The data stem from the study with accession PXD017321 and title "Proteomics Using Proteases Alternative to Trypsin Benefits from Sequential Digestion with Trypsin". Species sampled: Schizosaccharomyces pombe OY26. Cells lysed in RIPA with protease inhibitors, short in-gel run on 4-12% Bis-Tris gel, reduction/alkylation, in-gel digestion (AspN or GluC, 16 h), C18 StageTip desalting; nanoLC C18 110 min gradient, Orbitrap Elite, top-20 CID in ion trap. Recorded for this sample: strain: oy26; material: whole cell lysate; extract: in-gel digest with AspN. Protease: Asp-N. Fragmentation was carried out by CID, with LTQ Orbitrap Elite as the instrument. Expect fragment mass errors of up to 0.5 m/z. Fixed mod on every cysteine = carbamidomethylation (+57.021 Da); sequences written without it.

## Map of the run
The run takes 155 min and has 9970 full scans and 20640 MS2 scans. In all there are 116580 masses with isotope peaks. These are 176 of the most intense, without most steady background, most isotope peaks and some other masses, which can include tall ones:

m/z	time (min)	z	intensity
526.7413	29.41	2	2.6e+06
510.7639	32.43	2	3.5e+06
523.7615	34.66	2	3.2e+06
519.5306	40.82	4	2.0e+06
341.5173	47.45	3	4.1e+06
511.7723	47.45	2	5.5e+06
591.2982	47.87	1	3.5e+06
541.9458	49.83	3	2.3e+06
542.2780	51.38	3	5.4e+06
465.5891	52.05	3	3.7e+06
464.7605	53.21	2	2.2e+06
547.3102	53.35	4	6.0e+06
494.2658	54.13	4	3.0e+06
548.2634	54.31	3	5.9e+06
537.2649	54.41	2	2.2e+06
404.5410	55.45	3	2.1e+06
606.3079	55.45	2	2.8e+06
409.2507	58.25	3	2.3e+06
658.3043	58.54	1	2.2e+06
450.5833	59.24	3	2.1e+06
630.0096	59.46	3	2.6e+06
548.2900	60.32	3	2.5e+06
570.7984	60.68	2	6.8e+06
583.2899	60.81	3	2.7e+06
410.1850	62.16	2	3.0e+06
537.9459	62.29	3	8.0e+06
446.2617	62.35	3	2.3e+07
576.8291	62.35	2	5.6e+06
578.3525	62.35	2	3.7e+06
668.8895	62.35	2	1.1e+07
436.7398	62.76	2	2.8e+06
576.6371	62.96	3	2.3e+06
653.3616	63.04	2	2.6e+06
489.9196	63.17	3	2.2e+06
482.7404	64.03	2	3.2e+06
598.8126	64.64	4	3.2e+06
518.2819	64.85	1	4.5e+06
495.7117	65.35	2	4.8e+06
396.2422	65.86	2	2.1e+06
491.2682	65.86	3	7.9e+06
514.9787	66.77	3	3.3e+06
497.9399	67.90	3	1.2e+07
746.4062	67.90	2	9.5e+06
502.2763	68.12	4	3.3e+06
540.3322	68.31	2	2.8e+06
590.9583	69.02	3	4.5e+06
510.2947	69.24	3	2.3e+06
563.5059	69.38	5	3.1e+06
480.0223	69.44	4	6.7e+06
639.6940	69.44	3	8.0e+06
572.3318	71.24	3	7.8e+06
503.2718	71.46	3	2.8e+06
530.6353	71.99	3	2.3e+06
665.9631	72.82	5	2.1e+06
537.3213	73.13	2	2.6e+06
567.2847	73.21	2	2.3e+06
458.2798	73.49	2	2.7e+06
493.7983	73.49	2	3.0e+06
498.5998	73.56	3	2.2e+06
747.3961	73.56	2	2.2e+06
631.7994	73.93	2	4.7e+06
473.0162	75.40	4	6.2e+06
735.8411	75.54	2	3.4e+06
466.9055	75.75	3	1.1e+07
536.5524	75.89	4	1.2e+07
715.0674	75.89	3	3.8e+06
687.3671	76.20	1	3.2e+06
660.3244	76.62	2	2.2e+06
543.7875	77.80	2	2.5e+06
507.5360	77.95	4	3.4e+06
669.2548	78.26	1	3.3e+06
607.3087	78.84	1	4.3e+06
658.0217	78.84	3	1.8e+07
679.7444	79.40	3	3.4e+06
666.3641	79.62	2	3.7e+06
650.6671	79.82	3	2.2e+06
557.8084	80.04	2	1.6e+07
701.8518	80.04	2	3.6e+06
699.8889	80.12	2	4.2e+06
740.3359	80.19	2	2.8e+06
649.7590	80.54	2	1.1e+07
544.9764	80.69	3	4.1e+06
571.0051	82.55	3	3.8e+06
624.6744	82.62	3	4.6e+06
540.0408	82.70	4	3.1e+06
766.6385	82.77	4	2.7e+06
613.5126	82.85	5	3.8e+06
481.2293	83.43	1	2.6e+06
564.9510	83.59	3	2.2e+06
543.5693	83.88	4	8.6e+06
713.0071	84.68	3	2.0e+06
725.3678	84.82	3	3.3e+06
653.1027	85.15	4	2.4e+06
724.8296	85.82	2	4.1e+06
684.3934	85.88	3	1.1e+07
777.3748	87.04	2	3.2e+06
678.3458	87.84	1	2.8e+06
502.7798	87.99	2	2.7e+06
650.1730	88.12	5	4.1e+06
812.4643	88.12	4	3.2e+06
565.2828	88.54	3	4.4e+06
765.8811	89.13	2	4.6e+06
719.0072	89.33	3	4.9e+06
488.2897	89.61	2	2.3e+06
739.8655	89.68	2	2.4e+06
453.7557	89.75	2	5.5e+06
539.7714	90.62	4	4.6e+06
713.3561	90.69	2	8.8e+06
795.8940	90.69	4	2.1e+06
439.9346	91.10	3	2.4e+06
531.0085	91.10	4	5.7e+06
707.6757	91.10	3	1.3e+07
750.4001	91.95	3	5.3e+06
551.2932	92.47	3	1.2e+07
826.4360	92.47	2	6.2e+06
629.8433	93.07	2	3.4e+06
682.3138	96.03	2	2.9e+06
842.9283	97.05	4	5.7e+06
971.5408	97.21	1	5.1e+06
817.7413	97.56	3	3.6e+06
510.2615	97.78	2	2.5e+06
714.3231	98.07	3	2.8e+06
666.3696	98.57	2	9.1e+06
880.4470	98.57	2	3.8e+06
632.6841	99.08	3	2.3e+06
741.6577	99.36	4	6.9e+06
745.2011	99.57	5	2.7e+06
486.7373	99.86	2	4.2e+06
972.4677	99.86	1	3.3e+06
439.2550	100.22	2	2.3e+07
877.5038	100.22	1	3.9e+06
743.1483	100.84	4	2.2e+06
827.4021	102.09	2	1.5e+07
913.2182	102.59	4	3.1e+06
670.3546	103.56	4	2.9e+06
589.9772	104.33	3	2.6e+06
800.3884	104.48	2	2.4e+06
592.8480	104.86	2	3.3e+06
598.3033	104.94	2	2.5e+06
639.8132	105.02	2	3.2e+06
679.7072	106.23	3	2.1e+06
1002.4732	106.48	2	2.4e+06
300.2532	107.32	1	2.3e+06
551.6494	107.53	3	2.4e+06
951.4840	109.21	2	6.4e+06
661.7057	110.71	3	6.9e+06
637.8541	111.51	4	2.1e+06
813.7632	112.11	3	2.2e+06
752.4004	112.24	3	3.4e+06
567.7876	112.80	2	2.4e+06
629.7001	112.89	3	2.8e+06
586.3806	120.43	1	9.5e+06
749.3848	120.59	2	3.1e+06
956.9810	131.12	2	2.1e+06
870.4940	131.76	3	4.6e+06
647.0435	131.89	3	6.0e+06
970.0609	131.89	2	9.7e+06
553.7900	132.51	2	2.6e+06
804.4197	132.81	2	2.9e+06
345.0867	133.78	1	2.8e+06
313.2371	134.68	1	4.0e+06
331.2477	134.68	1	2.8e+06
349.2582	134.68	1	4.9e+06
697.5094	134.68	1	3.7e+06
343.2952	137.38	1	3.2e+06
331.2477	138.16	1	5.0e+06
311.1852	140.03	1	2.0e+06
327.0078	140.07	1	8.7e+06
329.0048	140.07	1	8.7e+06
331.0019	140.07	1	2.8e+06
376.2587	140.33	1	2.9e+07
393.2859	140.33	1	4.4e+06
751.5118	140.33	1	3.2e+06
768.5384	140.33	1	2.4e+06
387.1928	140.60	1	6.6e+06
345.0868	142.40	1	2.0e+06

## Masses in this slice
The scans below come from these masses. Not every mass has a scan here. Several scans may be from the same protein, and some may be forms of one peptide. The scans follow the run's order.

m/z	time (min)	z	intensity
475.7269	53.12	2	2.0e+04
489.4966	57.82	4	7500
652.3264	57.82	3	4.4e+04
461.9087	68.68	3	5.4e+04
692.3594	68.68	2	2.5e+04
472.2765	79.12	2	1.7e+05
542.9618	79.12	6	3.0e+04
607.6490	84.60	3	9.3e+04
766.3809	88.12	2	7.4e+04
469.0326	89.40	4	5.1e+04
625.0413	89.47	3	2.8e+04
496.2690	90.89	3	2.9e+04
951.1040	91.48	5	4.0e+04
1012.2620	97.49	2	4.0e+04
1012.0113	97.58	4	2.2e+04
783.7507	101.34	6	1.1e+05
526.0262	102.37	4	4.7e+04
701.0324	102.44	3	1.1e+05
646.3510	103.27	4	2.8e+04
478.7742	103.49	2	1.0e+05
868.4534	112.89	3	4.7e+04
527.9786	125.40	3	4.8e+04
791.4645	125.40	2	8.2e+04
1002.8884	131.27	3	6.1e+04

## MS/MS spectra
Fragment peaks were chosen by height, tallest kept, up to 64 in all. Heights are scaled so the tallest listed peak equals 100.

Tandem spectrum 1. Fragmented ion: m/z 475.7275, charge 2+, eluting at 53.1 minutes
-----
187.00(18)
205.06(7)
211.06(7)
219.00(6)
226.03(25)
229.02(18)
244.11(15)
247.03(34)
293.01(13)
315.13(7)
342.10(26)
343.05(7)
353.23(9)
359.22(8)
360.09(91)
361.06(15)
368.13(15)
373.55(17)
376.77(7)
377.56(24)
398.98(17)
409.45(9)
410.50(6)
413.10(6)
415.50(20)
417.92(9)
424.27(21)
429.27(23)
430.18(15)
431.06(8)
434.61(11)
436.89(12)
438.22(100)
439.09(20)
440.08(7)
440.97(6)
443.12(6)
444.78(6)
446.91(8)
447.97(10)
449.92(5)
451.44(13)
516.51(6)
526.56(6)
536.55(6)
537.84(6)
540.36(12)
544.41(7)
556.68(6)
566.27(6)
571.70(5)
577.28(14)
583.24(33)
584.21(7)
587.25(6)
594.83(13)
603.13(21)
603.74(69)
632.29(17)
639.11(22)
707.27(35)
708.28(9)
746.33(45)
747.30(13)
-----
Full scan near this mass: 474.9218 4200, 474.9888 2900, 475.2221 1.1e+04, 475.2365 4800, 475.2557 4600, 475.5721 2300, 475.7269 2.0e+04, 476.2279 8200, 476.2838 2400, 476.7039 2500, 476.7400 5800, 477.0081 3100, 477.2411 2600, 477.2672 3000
Candidate: DKPELYEG (good)
From: Protein disulfide-isomerase C17H9.14c (SPAC17H9.14c, O13811)
What each peak is:
- 438.22: b7²⁺
- 746.33: b6
- 707.27: y6
- 583.24: b5
- 226.03: b2-H2O
- 187.00: y2-H2O
- 368.13: y3
- 244.11: b2
- 747.30: b6 iso1
- 708.28: y6 iso1
- 205.06: y2
- 584.21: b5 iso1
- 566.27: b5-NH3

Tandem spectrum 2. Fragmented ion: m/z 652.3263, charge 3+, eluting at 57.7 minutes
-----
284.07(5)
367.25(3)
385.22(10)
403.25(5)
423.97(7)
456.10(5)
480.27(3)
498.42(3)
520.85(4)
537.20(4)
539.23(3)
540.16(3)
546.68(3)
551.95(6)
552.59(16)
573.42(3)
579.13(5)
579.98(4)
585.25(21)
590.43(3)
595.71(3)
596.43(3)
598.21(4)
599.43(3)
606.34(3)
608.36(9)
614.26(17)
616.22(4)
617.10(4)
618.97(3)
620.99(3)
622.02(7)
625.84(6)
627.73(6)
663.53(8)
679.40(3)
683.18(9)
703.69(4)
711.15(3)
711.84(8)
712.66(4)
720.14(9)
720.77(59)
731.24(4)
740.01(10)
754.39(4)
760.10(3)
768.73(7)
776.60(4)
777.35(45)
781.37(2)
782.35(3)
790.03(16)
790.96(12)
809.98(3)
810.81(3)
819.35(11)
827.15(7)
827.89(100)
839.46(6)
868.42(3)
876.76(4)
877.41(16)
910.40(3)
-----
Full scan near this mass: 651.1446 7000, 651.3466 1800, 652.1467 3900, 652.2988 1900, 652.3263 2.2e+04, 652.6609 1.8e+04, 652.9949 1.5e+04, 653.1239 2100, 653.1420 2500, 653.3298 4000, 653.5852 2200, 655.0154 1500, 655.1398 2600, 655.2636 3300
Candidate: DSVTINASKEGVRFSCKG (firm)
From: Proliferating cell nuclear antigen (pcn1, Q03392)
What each peak is:
- 827.89: y15²⁺
- 720.77: y13²⁺
- 777.35: y14²⁺
- 585.25: y16³⁺
- 614.26: y17³⁺
- 877.41: y16²⁺
- 385.22: b4-H2O
- 711.84: y13-NH3²⁺ or y13-H2O²⁺
- 403.25: b4
- 754.39: y6
- 598.21: y5
- 910.40: y8

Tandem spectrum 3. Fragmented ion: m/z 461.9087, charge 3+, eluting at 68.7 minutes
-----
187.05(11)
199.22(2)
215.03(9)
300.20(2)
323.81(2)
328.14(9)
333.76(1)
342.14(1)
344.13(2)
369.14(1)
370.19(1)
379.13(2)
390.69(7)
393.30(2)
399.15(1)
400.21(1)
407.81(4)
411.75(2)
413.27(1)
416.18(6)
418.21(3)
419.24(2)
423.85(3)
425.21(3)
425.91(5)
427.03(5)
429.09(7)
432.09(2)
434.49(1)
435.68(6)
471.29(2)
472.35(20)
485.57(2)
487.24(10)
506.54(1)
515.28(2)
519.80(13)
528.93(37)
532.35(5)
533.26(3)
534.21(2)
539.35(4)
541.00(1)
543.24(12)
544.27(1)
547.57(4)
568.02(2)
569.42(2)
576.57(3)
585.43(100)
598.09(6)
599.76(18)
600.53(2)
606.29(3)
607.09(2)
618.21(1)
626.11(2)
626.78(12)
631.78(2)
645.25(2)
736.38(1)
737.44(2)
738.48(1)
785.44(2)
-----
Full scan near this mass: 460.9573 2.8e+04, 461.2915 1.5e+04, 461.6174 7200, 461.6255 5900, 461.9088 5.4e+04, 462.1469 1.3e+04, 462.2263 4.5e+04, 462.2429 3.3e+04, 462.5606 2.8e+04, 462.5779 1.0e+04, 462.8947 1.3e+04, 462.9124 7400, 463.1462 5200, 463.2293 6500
Candidate: DVLIGKIDADTHS (firm)
From: Protein disulfide-isomerase C17H9.14c (SPAC17H9.14c, O13811)
What each peak is:
- 585.43: y11²⁺
- 528.93: y10²⁺
- 472.35: y9²⁺
- 519.80: y10-H2O²⁺
- 187.05: a2
- 328.14: b3
- 215.03: b2

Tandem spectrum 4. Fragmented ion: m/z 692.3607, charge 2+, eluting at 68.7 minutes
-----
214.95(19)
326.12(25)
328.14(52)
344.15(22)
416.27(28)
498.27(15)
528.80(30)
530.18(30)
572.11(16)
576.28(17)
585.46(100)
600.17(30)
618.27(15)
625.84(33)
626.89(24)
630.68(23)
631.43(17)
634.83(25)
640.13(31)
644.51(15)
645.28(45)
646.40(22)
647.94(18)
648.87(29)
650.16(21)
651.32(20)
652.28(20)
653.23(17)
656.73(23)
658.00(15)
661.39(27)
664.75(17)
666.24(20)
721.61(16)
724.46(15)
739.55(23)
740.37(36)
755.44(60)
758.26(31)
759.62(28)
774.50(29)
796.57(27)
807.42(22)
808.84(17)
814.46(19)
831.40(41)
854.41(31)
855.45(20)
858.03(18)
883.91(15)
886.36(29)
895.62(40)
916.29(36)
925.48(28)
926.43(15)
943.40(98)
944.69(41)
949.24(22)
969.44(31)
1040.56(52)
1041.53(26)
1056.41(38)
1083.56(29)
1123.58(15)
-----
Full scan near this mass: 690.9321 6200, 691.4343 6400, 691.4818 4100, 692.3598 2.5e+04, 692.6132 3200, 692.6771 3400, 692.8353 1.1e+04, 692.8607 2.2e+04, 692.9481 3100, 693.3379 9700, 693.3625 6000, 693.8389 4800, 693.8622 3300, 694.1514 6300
The same neutral mass as scan 3, at another charge and at about the same time. Shared peaks include that scan's b2, b3, y10²⁺ and y11²⁺.
Candidate: DVLIGKIDADTHS (firm)
From: Protein disulfide-isomerase C17H9.14c (SPAC17H9.14c, O13811)
What each peak is:
- 585.46: y11²⁺
- 943.40: y9
- 328.14: b3
- 1040.56: b10
- 645.28: y6
- 1056.41: y10
- 854.41: b8
- 758.26: y7
- 530.18: y5
- 528.80: y10²⁺
- 886.36: y8
- 925.48: b9
- 1041.53: b10 iso1
- 634.83: y12²⁺
- 326.12: y3-H2O
- 739.55: b7
- 646.40: y6 iso1
- 344.15: y3
- 855.45: b8 iso1
- 214.95: b2
- 926.43: b9 iso1
- 498.27: b5
- 1123.58: b11-H2O

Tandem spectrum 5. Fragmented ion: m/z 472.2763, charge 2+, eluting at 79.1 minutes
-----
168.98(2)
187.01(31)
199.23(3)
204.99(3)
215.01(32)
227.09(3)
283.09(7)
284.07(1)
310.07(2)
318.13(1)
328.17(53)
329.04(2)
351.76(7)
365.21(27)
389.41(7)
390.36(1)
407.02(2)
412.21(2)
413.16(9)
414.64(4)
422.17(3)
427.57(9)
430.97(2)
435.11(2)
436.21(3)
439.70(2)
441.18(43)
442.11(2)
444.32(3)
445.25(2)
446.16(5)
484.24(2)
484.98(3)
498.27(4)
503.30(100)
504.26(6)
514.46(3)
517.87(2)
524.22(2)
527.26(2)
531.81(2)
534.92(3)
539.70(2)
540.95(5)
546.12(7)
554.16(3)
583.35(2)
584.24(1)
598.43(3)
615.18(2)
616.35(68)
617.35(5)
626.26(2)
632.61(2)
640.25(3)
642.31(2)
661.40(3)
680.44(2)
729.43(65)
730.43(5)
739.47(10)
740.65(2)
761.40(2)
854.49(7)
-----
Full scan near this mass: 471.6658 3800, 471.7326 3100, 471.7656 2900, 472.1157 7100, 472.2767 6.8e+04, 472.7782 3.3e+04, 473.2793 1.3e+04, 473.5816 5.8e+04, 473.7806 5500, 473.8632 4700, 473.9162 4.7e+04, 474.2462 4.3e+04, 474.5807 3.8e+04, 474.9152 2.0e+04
Compared with scan 3, the neutral mass is about 440.17 Da lighter. Shared peaks include scan 3's b2 and b3. Shifted by that mass, divided by the ion's charge: that scan's y11²⁺ to 365.21 (y7²⁺ here).
Candidate: DVLIGKIDA (firm)
From: Protein disulfide-isomerase C17H9.14c (SPAC17H9.14c, O13811)
What each peak is:
- 503.30: y5
- 616.35: y6
- 729.43: y7
- 328.17: b3
- 441.18: b4
- 215.01: b2
- 187.01: a2
- 365.21: y7²⁺
- 739.47: b7
- 427.57: b8²⁺
- 413.16: a4
- 854.49: b8
- 504.26: y5 iso1
- 446.16: y4
- 730.43: y7 iso1
- 617.35: y6 iso1
- 498.27: b5
- 204.99: y2
- 442.11: b4 iso1
- 740.65: b7 iso1
- 318.13: y3

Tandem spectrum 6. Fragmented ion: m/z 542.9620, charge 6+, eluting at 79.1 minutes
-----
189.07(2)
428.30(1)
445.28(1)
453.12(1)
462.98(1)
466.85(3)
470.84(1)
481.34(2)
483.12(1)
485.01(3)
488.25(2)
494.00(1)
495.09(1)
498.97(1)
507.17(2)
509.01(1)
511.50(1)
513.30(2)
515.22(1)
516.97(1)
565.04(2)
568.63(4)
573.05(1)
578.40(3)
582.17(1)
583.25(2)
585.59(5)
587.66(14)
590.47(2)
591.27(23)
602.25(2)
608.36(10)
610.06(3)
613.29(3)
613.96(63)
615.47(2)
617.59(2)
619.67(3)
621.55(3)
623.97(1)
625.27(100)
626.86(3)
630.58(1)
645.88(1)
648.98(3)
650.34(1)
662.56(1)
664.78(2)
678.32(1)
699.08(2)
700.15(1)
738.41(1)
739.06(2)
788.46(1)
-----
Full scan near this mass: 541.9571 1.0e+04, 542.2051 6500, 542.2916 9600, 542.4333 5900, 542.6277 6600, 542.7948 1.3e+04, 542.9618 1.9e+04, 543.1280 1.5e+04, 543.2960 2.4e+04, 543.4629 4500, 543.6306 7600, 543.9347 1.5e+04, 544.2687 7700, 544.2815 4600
Candidate: no peptide assigned

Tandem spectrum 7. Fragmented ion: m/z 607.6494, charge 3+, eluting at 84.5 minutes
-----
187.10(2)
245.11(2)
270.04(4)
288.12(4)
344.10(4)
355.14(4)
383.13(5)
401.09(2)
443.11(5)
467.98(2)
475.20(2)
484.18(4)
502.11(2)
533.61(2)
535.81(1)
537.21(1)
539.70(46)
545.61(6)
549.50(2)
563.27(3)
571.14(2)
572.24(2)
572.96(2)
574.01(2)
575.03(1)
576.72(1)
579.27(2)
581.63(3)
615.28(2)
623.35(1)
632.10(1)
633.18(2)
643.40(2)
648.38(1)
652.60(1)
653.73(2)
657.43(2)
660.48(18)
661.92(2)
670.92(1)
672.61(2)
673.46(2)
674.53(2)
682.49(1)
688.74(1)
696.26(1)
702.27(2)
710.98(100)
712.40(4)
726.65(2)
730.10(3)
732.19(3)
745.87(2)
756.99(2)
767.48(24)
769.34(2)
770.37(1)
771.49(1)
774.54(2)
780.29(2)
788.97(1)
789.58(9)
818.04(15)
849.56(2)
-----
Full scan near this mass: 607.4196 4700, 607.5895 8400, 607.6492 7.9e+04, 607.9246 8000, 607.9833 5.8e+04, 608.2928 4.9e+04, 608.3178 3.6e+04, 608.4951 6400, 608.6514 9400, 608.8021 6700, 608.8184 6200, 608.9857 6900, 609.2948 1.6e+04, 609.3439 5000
Candidate: DATITMPAAEFQRITR (firm)
From: Proliferating cell nuclear antigen (pcn1, Q03392)
What each peak is:
- 710.98: y12²⁺
- 539.70: y14-H2O³⁺
- 767.48: y13²⁺
- 660.48: y11²⁺
- 818.04: y14²⁺
- 383.13: b4-H2O
- 270.04: b3-H2O
- 712.40: b7-H2O
- 288.12: b3
- 484.18: b5-H2O
- 730.10: b7
- 502.11: b5

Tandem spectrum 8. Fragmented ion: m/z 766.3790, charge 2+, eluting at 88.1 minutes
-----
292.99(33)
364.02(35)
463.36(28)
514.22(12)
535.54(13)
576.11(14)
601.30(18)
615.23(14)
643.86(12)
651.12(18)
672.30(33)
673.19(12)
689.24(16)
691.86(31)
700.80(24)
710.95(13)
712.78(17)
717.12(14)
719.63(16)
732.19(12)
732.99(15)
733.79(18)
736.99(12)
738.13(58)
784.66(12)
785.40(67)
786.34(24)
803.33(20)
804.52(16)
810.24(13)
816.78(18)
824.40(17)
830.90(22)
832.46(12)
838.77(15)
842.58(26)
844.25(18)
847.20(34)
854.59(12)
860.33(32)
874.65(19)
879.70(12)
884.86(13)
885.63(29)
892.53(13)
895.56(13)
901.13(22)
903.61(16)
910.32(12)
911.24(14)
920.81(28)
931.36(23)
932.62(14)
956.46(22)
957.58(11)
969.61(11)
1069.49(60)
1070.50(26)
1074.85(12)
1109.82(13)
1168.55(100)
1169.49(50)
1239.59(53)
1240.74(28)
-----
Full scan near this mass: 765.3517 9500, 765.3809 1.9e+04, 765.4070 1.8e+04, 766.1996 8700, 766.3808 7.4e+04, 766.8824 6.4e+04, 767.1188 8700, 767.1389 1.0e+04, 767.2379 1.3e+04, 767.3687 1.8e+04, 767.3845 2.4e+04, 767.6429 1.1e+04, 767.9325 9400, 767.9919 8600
Candidate: DERLSALGNIVACN (firm)
From: Eukaryotic translation initiation factor 6 (tif6, O94476)
What each peak is:
- 1168.55: b11
- 785.40: b7
- 1069.49: b10
- 1239.59: b12
- 1169.49: b11 iso1
- 364.02: y3
- 292.99: y2
- 672.30: b6
- 860.33: y8
- 1240.74: b12 iso1
- 1070.50: b10 iso1
- 786.34: b7 iso1
- 931.36: y9
- 956.46: b9
- 601.30: b5
- 824.40: b8-H2O
- 576.11: y5
- 514.22: b4
- 957.58: b9 iso1

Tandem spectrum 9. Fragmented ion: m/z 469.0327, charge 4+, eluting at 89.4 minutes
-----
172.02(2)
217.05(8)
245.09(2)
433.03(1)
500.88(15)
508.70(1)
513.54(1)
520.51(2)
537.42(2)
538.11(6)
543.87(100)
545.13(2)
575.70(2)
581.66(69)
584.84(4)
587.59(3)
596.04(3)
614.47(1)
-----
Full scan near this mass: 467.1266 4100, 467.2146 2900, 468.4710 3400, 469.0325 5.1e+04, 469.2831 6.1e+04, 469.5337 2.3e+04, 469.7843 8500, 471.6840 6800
Candidate: MLEARFQQAALLKKLL (good)
From: Proliferating cell nuclear antigen (pcn1, Q03392)
What each peak is:
- 543.87: y14³⁺ or b14³⁺
- 581.66: y15³⁺ or b15³⁺
- 500.88: y13³⁺ or b13³⁺
- 217.05: a2

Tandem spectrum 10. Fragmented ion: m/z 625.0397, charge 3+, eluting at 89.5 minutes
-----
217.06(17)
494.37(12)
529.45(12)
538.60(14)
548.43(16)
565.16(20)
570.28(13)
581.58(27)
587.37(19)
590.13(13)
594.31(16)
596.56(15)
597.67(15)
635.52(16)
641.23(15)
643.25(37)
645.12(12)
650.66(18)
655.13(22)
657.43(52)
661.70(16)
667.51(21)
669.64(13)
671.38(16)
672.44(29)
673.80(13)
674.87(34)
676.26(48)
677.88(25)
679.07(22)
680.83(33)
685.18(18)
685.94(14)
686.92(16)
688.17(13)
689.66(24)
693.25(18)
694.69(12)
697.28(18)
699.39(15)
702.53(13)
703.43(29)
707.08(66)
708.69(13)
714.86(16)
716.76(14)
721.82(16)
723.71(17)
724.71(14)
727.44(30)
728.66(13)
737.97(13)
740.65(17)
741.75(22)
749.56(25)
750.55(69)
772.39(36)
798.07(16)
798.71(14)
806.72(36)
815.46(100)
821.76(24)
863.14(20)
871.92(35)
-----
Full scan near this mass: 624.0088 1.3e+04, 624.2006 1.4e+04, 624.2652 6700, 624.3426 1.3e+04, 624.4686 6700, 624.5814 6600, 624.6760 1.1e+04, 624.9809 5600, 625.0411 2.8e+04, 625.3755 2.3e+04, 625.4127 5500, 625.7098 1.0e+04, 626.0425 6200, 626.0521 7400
Candidate: MLEARFQQAALLKKLL (good)
From: Proliferating cell nuclear antigen (pcn1, Q03392)
What each peak is:
- 815.46: y14²⁺ or b14²⁺
- 750.55: y13²⁺
- 871.92: y15²⁺ or b15²⁺
- 727.44: y6
- 581.58: y15³⁺ or b15³⁺
- 217.06: a2
- 686.92: b12²⁺
- 798.71: y7
- 538.60: b9²⁺

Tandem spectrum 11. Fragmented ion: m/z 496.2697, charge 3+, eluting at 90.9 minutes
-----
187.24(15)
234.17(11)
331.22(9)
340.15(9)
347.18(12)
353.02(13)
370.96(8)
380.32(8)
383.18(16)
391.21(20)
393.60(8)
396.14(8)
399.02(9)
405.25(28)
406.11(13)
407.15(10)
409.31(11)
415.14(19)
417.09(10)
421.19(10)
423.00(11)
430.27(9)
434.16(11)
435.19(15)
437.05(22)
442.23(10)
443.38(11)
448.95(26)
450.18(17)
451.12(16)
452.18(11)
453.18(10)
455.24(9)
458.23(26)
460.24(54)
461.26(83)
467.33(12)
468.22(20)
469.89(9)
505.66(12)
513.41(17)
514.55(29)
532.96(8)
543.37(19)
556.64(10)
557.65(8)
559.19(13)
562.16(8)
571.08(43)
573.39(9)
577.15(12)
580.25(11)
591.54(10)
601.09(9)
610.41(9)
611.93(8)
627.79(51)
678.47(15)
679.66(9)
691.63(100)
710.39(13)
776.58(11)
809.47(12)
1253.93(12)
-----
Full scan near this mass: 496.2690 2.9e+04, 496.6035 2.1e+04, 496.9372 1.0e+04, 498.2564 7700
Candidate: DSSHVALVSMLIKS (firm)
From: Proliferating cell nuclear antigen (pcn1, Q03392)
What each peak is:
- 691.63: b13²⁺
- 461.26: b13³⁺
- 460.24: y4
- 627.79: b12²⁺
- 571.08: b11²⁺
- 514.55: b10²⁺
- 405.25: b8²⁺
- 448.95: b9²⁺
- 458.23: y13³⁺
- 678.47: y6
- 710.39: b7
- 809.47: b8
- 347.18: y3
- 443.38: y4-NH3
- 234.17: y2
- 591.54: y5
- 573.39: y5-H2O

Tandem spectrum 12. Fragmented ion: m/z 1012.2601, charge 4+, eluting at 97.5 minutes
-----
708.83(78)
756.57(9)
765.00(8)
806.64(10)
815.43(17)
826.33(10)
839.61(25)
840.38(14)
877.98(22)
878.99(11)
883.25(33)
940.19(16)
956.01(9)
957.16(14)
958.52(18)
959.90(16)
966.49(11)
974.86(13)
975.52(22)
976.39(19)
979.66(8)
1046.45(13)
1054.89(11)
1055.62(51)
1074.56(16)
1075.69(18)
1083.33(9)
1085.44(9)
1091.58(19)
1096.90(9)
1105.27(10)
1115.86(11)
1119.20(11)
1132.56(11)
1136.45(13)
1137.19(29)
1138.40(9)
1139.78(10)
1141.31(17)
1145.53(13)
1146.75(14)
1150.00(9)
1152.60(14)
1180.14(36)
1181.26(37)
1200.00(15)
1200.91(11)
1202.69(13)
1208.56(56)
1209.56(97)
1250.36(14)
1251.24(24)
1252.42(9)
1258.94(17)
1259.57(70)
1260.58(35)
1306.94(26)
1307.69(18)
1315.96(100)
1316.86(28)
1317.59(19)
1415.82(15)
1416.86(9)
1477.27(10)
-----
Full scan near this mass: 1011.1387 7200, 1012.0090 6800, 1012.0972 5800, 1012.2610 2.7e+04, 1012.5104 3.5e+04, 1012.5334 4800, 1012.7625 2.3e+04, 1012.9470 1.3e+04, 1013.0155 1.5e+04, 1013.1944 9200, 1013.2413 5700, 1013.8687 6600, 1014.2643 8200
Candidate: DVEVFRQTVAGNVLTGSYCALSNQGALVHPRTSIQEQ picked at isotope +1 (good)
From: Eukaryotic translation initiation factor 6 (tif6, O94476)
What each peak is:
- 1315.96: y24²⁺
- 708.83: b13²⁺
- 1259.57: y23²⁺
- 1208.56: y22²⁺
- 1180.14: y21²⁺
- 883.25: y16²⁺
- 975.52: b8
- 958.52: y8
- 815.43: b15²⁺
- 1141.31: b21²⁺
- 1074.56: b9
- 1415.82: b13
- 1145.53: b10
- 1202.69: b11
- 1416.86: b13 iso1
- 765.00: b14²⁺

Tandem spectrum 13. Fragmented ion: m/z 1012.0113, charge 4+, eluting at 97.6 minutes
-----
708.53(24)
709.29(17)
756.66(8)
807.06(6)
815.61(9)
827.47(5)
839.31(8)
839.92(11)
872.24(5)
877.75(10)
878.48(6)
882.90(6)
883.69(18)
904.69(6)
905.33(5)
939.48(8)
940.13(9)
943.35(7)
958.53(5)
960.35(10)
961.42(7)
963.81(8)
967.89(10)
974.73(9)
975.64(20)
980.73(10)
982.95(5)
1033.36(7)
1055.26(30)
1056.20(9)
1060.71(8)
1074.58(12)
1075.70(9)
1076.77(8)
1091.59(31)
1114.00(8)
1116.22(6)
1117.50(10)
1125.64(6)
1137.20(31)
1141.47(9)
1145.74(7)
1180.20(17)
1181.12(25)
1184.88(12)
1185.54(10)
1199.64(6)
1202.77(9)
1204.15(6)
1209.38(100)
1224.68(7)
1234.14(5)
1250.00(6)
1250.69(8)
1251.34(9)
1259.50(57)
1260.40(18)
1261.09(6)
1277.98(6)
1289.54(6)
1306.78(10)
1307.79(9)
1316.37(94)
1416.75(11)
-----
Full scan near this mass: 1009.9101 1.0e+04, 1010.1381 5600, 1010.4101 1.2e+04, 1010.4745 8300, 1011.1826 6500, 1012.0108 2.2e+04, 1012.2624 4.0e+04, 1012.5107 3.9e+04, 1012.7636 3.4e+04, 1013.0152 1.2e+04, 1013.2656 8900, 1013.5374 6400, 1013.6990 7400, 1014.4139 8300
Candidate: DVEVFRQTVAGNVLTGSYCALSNQGALVHPRTSIQEQ (firm)
From: Eukaryotic translation initiation factor 6 (tif6, O94476)
What each peak is:
- 1259.50: y23²⁺
- 1055.26: y19²⁺
- 708.53: b13²⁺
- 1180.20: y21²⁺
- 1184.88: b22²⁺
- 1074.58: b9
- 839.92: y23³⁺ or y15²⁺
- 877.75: y24³⁺
- 1185.54: b11-NH3
- 1075.70: b9 iso1
- 815.61: b15²⁺
- 1141.47: b21²⁺
- 1202.77: b11
- 1145.74: b10

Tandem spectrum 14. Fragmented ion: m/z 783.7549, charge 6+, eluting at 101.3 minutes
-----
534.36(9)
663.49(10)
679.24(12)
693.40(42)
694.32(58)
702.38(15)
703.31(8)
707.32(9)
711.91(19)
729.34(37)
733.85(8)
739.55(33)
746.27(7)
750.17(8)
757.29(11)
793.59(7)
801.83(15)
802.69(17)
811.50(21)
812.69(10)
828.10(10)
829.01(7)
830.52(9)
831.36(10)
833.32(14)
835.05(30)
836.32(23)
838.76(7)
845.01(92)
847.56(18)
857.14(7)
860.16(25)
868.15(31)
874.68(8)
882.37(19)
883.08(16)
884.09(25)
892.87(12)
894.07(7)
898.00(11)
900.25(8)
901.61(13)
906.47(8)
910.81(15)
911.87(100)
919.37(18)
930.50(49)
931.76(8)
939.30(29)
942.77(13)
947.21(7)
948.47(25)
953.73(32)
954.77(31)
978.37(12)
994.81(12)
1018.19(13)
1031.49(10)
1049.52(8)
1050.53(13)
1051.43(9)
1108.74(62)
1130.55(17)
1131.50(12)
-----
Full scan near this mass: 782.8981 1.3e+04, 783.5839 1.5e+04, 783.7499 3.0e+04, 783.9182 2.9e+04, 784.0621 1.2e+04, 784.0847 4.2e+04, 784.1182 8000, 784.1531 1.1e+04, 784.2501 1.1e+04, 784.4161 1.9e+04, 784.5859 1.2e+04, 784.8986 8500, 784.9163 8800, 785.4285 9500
Candidate: none found

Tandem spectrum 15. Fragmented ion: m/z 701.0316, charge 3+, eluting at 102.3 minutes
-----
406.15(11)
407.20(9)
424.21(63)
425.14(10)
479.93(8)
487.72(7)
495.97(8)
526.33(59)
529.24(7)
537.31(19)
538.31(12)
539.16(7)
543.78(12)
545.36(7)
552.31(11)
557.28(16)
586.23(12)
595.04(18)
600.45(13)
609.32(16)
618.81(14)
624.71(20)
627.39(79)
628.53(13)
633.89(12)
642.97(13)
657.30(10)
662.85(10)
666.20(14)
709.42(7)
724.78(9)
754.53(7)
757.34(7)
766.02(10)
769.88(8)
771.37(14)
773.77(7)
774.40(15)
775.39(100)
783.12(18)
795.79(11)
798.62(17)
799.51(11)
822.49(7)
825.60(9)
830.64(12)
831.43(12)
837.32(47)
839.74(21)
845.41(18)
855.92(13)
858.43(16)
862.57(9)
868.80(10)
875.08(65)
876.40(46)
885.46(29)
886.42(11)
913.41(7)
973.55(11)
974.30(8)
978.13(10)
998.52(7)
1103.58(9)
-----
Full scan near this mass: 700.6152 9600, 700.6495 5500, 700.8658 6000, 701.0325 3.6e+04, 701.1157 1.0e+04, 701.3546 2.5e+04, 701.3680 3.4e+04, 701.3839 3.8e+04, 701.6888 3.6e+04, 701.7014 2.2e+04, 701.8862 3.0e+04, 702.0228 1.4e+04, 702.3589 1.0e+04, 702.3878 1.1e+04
Candidate: DDFKTRLNILNSFLPGNH (firm)
From: Protein disulfide-isomerase C17H9.14c (SPAC17H9.14c, O13811)
What each peak is:
- 424.21: y4
- 876.40: b7
- 885.46: y8
- 839.74: b14²⁺
- 537.31: y5
- 783.12: b13²⁺
- 798.62: y14²⁺
- 609.32: b10²⁺
- 858.43: b7-H2O
- 771.37: y7
- 830.64: b14-H2O²⁺
- 886.42: y8 iso1
- 552.31: b9²⁺
- 973.55: b17²⁺ or b8-NH3
- 425.14: y4 iso1
- 862.57: y15²⁺
- 1103.58: b9
- 495.97: b8²⁺
- 998.52: y9
- 709.42: b12²⁺

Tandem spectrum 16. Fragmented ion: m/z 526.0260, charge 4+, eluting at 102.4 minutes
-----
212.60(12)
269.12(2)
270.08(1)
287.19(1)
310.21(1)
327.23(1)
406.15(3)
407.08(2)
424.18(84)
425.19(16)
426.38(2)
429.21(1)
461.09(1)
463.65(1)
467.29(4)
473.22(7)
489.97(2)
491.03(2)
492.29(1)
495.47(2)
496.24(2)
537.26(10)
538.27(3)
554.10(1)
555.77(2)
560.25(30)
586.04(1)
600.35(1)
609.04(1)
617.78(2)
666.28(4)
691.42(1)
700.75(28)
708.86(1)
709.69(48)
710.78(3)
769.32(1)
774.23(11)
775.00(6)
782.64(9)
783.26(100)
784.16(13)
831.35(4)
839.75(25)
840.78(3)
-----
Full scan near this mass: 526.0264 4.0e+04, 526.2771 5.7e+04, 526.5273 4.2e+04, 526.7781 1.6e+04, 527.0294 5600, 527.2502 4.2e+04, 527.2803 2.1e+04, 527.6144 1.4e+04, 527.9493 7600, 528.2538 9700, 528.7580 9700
The same neutral mass as scan 15, at another charge and at about the same time. Recurring here: scan 15's b12²⁺, b13²⁺, b14²⁺, y4 and y5.
Candidate: DDFKTRLNILNSFLPGNH (good)
From: Protein disulfide-isomerase C17H9.14c (SPAC17H9.14c, O13811)
What each peak is:
- 783.26: b13²⁺
- 424.18: y4
- 709.69: b12²⁺
- 560.25: b14³⁺
- 700.75: b12-H2O²⁺ or b12-NH3²⁺
- 839.75: b14²⁺
- 425.19: y4 iso1
- 212.60: y4²⁺
- 537.26: y5
- 538.27: y5 iso1
- 406.15: y4-H2O
- 269.12: y5²⁺

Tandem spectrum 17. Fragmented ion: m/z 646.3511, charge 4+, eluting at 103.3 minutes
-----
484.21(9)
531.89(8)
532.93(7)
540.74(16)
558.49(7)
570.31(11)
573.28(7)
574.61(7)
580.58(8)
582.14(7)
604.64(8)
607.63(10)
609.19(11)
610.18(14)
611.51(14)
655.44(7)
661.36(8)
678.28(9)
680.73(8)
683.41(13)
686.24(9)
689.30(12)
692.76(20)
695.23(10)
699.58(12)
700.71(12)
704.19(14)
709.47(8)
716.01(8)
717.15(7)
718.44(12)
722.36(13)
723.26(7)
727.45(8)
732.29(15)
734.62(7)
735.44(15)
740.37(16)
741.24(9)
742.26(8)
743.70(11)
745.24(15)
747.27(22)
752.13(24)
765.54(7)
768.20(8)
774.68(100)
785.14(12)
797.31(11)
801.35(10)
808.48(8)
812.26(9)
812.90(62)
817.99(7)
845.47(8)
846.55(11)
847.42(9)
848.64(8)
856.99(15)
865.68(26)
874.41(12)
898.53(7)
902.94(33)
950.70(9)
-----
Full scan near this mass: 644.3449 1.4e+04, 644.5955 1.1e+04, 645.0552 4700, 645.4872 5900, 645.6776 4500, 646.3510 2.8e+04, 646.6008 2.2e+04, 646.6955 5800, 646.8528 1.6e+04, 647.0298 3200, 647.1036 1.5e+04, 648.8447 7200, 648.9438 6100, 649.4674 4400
Candidate: DRNIALGINLNALSKVLRCAQNE (firm)
From: Proliferating cell nuclear antigen (pcn1, Q03392)
What each peak is:
- 774.68: b21³⁺
- 812.90: b22³⁺
- 865.68: y15²⁺
- 752.13: y13²⁺
- 740.37: b7
- 683.41: b6
- 722.36: b7-H2O
- 570.31: b5
- 741.24: b7 iso1
- 950.70: y17²⁺
- 808.48: y14²⁺
- 723.26: b7-H2O iso1

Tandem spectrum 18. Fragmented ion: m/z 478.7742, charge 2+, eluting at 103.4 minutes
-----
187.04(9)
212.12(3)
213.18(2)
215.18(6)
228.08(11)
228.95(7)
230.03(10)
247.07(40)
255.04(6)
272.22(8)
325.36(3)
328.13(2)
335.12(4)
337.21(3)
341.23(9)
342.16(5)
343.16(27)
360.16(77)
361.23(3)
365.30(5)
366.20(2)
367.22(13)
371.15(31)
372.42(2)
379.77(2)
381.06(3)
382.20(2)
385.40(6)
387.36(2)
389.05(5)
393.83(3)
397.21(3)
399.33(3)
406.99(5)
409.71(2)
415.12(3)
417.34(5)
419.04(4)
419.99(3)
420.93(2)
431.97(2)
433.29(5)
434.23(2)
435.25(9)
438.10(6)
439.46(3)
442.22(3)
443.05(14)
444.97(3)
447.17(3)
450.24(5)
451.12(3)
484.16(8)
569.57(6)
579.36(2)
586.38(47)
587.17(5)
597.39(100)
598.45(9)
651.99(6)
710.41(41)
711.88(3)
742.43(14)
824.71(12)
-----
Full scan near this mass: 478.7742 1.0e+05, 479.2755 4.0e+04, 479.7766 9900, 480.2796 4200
Candidate: DVIGVLQNV (fair)
What each peak is:
- 597.39: b6
- 360.16: y3
- 343.16: y3-NH3
- 742.43: y7
- 367.22: b4-H2O
- 598.45: b6 iso1
- 187.04: a2
- 484.16: b5
- 361.23: y3 iso1
- 579.36: b6-H2O
- 328.13: b3

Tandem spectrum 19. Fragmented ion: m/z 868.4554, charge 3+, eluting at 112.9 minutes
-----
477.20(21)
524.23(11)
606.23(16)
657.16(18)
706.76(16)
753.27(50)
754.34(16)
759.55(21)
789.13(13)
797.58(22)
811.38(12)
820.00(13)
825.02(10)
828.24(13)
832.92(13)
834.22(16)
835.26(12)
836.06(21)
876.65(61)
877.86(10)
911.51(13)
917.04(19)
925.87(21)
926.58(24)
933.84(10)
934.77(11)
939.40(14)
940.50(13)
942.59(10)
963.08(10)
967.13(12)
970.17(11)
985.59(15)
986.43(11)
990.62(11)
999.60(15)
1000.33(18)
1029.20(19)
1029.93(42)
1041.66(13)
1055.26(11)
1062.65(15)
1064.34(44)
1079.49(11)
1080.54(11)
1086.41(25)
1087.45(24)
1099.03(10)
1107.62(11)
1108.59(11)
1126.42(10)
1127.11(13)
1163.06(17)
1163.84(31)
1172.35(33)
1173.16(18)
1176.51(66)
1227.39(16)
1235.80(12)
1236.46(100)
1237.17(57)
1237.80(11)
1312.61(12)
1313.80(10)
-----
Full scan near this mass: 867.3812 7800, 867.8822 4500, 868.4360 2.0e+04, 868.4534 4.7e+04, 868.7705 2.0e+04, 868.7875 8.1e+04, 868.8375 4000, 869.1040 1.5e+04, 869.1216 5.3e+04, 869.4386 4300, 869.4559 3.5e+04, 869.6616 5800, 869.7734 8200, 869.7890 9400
Candidate: DLVTLKAEDTPEVLNLVFESEKN (firm)
From: Proliferating cell nuclear antigen (pcn1, Q03392)
What each peak is:
- 1236.46: b22²⁺
- 876.65: b16²⁺
- 753.27: y6
- 1064.34: b19²⁺
- 1172.35: b21²⁺
- 1086.41: b10
- 759.55: y13²⁺ or y20³⁺
- 477.20: y4
- 925.87: b17²⁺
- 657.16: b12²⁺
- 754.34: y6 iso1
- 606.23: y5
- 985.59: b9
- 999.60: b18²⁺
- 820.00: b15²⁺
- 1312.61: b12
- 1107.62: b20²⁺
- 1079.49: y9
- 986.43: b9 iso1
- 524.23: b5-H2O
- 1313.80: b12 iso1

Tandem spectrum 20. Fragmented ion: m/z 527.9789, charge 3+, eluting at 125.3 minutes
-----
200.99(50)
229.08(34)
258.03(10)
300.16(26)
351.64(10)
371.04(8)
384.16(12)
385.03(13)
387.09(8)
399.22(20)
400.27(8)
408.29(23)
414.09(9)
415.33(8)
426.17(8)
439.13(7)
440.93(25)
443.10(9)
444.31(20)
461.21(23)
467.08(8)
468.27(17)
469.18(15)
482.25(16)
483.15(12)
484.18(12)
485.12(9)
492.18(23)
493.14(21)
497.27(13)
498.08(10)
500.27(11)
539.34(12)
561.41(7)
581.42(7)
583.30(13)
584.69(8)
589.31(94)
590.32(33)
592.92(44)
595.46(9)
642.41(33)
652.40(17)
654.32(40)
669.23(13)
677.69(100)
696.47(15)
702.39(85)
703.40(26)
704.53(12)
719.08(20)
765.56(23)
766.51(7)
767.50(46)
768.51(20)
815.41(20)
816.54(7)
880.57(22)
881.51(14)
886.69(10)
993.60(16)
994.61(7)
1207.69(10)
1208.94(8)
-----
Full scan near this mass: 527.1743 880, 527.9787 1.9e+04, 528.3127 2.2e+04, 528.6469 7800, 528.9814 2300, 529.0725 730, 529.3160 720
Candidate: DLAVLALAIIKQGEQ (firm)
From: Small ribosomal subunit protein eS6A (rps601, P05752)
What each peak is:
- 677.69: y13²⁺
- 589.31: y5
- 702.39: y6
- 200.99: a2
- 767.50: b8
- 654.32: b13²⁺
- 229.08: b2
- 590.32: y5 iso1
- 703.40: y6 iso1
- 300.16: b3
- 440.93: b9²⁺
- 408.29: y7²⁺
- 461.21: y4
- 880.57: b9
- 399.22: b4
- 815.41: y7
- 768.51: b8 iso1
- 993.60: b10
- 696.47: b7
- 881.51: b9 iso1
- 497.27: b10²⁺
- 583.30: b6
- 384.16: b8²⁺
- 500.27: y9²⁺
- 994.61: b10 iso1
- 561.41: b11²⁺
- 816.54: y7 iso1

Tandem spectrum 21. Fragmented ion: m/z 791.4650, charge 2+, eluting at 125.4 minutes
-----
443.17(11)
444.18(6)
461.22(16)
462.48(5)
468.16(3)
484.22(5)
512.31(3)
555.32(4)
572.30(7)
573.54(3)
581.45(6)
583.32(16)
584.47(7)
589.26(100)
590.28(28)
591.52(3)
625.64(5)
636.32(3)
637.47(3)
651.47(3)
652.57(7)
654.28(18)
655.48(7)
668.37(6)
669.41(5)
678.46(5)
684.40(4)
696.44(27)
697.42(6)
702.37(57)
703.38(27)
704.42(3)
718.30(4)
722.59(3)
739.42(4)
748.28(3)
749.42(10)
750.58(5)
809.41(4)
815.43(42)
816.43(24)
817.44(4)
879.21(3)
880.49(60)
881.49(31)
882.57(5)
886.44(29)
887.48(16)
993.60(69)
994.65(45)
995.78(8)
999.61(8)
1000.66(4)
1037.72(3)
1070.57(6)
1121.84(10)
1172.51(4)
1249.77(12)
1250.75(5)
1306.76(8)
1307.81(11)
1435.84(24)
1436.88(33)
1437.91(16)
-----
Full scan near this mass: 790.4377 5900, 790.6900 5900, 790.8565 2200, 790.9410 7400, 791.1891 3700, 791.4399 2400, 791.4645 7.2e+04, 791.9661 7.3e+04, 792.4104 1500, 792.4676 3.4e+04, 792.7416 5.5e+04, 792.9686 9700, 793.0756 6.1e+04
Same neutral mass as scan 20, at another charge and at about the same time. Recurring here: that scan's b6, b7, b9, b10, y4, y5, y6 and y7.
Candidate: DLAVLALAIIKQGEQ (firm)
From: Small ribosomal subunit protein eS6A (rps601, P05752)
What each peak is:
- 589.26: y5
- 993.60: b10
- 880.49: b9
- 702.37: y6
- 994.65: b10 iso1
- 815.43: y7
- 881.49: b9 iso1
- 886.44: y8
- 590.28: y5 iso1
- 703.38: y6 iso1
- 696.44: b7
- 1435.84: b14
- 816.43: y7 iso1
- 583.32: b6
- 887.48: y8 iso1
- 461.22: y4
- 1249.77: b12
- 443.17: y4-H2O
- 749.42: b8-H2O
- 1121.84: b11
- 1306.76: b13
- 999.61: y9
- 572.30: y5-NH3
- 584.47: b6 iso1
- 1070.57: y10
- 697.42: b7 iso1
- 678.46: b7-H2O
- 484.22: a5
- 1250.75: b12 iso1
- 750.58: b8-H2O iso1
- 739.42: a8
- 1000.66: y9 iso1
- 684.40: y6-H2O
- 555.32: a6
- 512.31: b5

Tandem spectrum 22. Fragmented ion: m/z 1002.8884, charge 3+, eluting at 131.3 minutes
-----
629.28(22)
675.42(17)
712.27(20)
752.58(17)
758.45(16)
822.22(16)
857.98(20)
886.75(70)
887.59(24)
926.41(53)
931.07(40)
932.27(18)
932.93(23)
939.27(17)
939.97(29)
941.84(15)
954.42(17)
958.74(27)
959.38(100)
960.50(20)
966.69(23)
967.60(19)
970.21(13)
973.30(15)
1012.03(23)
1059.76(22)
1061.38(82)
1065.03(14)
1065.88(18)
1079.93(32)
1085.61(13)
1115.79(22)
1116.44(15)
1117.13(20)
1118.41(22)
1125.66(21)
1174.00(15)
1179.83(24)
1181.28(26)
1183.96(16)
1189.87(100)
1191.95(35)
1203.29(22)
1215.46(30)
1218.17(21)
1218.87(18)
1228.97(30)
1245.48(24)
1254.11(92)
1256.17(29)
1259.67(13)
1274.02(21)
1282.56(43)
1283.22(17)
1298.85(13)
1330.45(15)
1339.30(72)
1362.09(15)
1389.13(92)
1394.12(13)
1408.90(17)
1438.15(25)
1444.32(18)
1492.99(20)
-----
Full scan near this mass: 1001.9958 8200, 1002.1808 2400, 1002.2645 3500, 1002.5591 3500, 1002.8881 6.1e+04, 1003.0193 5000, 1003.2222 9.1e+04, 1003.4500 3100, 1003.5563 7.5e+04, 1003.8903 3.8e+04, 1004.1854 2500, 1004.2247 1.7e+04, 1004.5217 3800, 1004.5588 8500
Candidate: DELSSLLQVPLVAGTINRGSDVIGAGLVVN (good)
From: Eukaryotic translation initiation factor 6 (tif6, O94476)
What each peak is:
- 1189.87: b23²⁺
- 1254.11: b25²⁺
- 1061.38: y22²⁺
- 1282.56: b26²⁺
- 1012.03: y21²⁺
- 629.28: y7
- 1218.17: b24²⁺
- 758.45: b7

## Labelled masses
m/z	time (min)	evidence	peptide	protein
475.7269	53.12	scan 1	DKPELYEG	SPAC17H9.14c
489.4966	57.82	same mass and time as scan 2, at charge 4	DSVTINASKEGVRFSCKG	pcn1
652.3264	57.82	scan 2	DSVTINASKEGVRFSCKG	pcn1
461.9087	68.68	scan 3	DVLIGKIDADTHS	SPAC17H9.14c
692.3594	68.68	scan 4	DVLIGKIDADTHS	SPAC17H9.14c
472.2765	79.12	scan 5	DVLIGKIDA	SPAC17H9.14c
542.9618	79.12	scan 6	unassigned	-
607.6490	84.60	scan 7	DATITMPAAEFQRITR	pcn1
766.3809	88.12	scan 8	DERLSALGNIVACN	tif6
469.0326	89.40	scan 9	MLEARFQQAALLKKLL	pcn1
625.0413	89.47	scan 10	MLEARFQQAALLKKLL	pcn1
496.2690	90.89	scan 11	DSSHVALVSMLIKS	pcn1
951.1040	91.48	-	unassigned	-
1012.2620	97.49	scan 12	DVEVFRQTVAGNVLTGSYCALSNQGALVHPRTSIQEQ picked at isotope +1	tif6
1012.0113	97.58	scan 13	DVEVFRQTVAGNVLTGSYCALSNQGALVHPRTSIQEQ	tif6
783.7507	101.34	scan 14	unassigned	-
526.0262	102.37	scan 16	DDFKTRLNILNSFLPGNH	SPAC17H9.14c
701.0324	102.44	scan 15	DDFKTRLNILNSFLPGNH	SPAC17H9.14c
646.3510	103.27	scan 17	DRNIALGINLNALSKVLRCAQNE	pcn1
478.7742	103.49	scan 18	DVIGVLQNV (uncertain)	-
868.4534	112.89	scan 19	DLVTLKAEDTPEVLNLVFESEKN	pcn1
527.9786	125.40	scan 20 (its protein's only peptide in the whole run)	DLAVLALAIIKQGEQ	rps601 (rests on one peptide)
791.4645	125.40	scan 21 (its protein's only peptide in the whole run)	DLAVLALAIIKQGEQ	rps601 (rests on one peptide)
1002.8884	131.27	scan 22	DELSSLLQVPLVAGTINRGSDVIGAGLVVN	tif6

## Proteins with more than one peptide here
- Scans 1, 3, 4, 5, 15 and 16: 4 peptides of Protein disulfide-isomerase C17H9.14c (SPAC17H9.14c, O13811). These scans cover residues 73-85, 227-234 and 342-359 of its 359 residues.
- Scans 2, 7, 9, 10, 11, 17 and 19: 6 peptides of Proliferating cell nuclear antigen (pcn1, Q03392). These scans cover residues 1-16, 41-54, 63-108, 134-149 and 156-173 of its 260 residues.
- Scans 8, 12, 13 and 22: 3 peptides of Eukaryotic translation initiation factor 6 (tif6, O94476). These scans cover residues 98-111 and 134-200 of its 244 residues.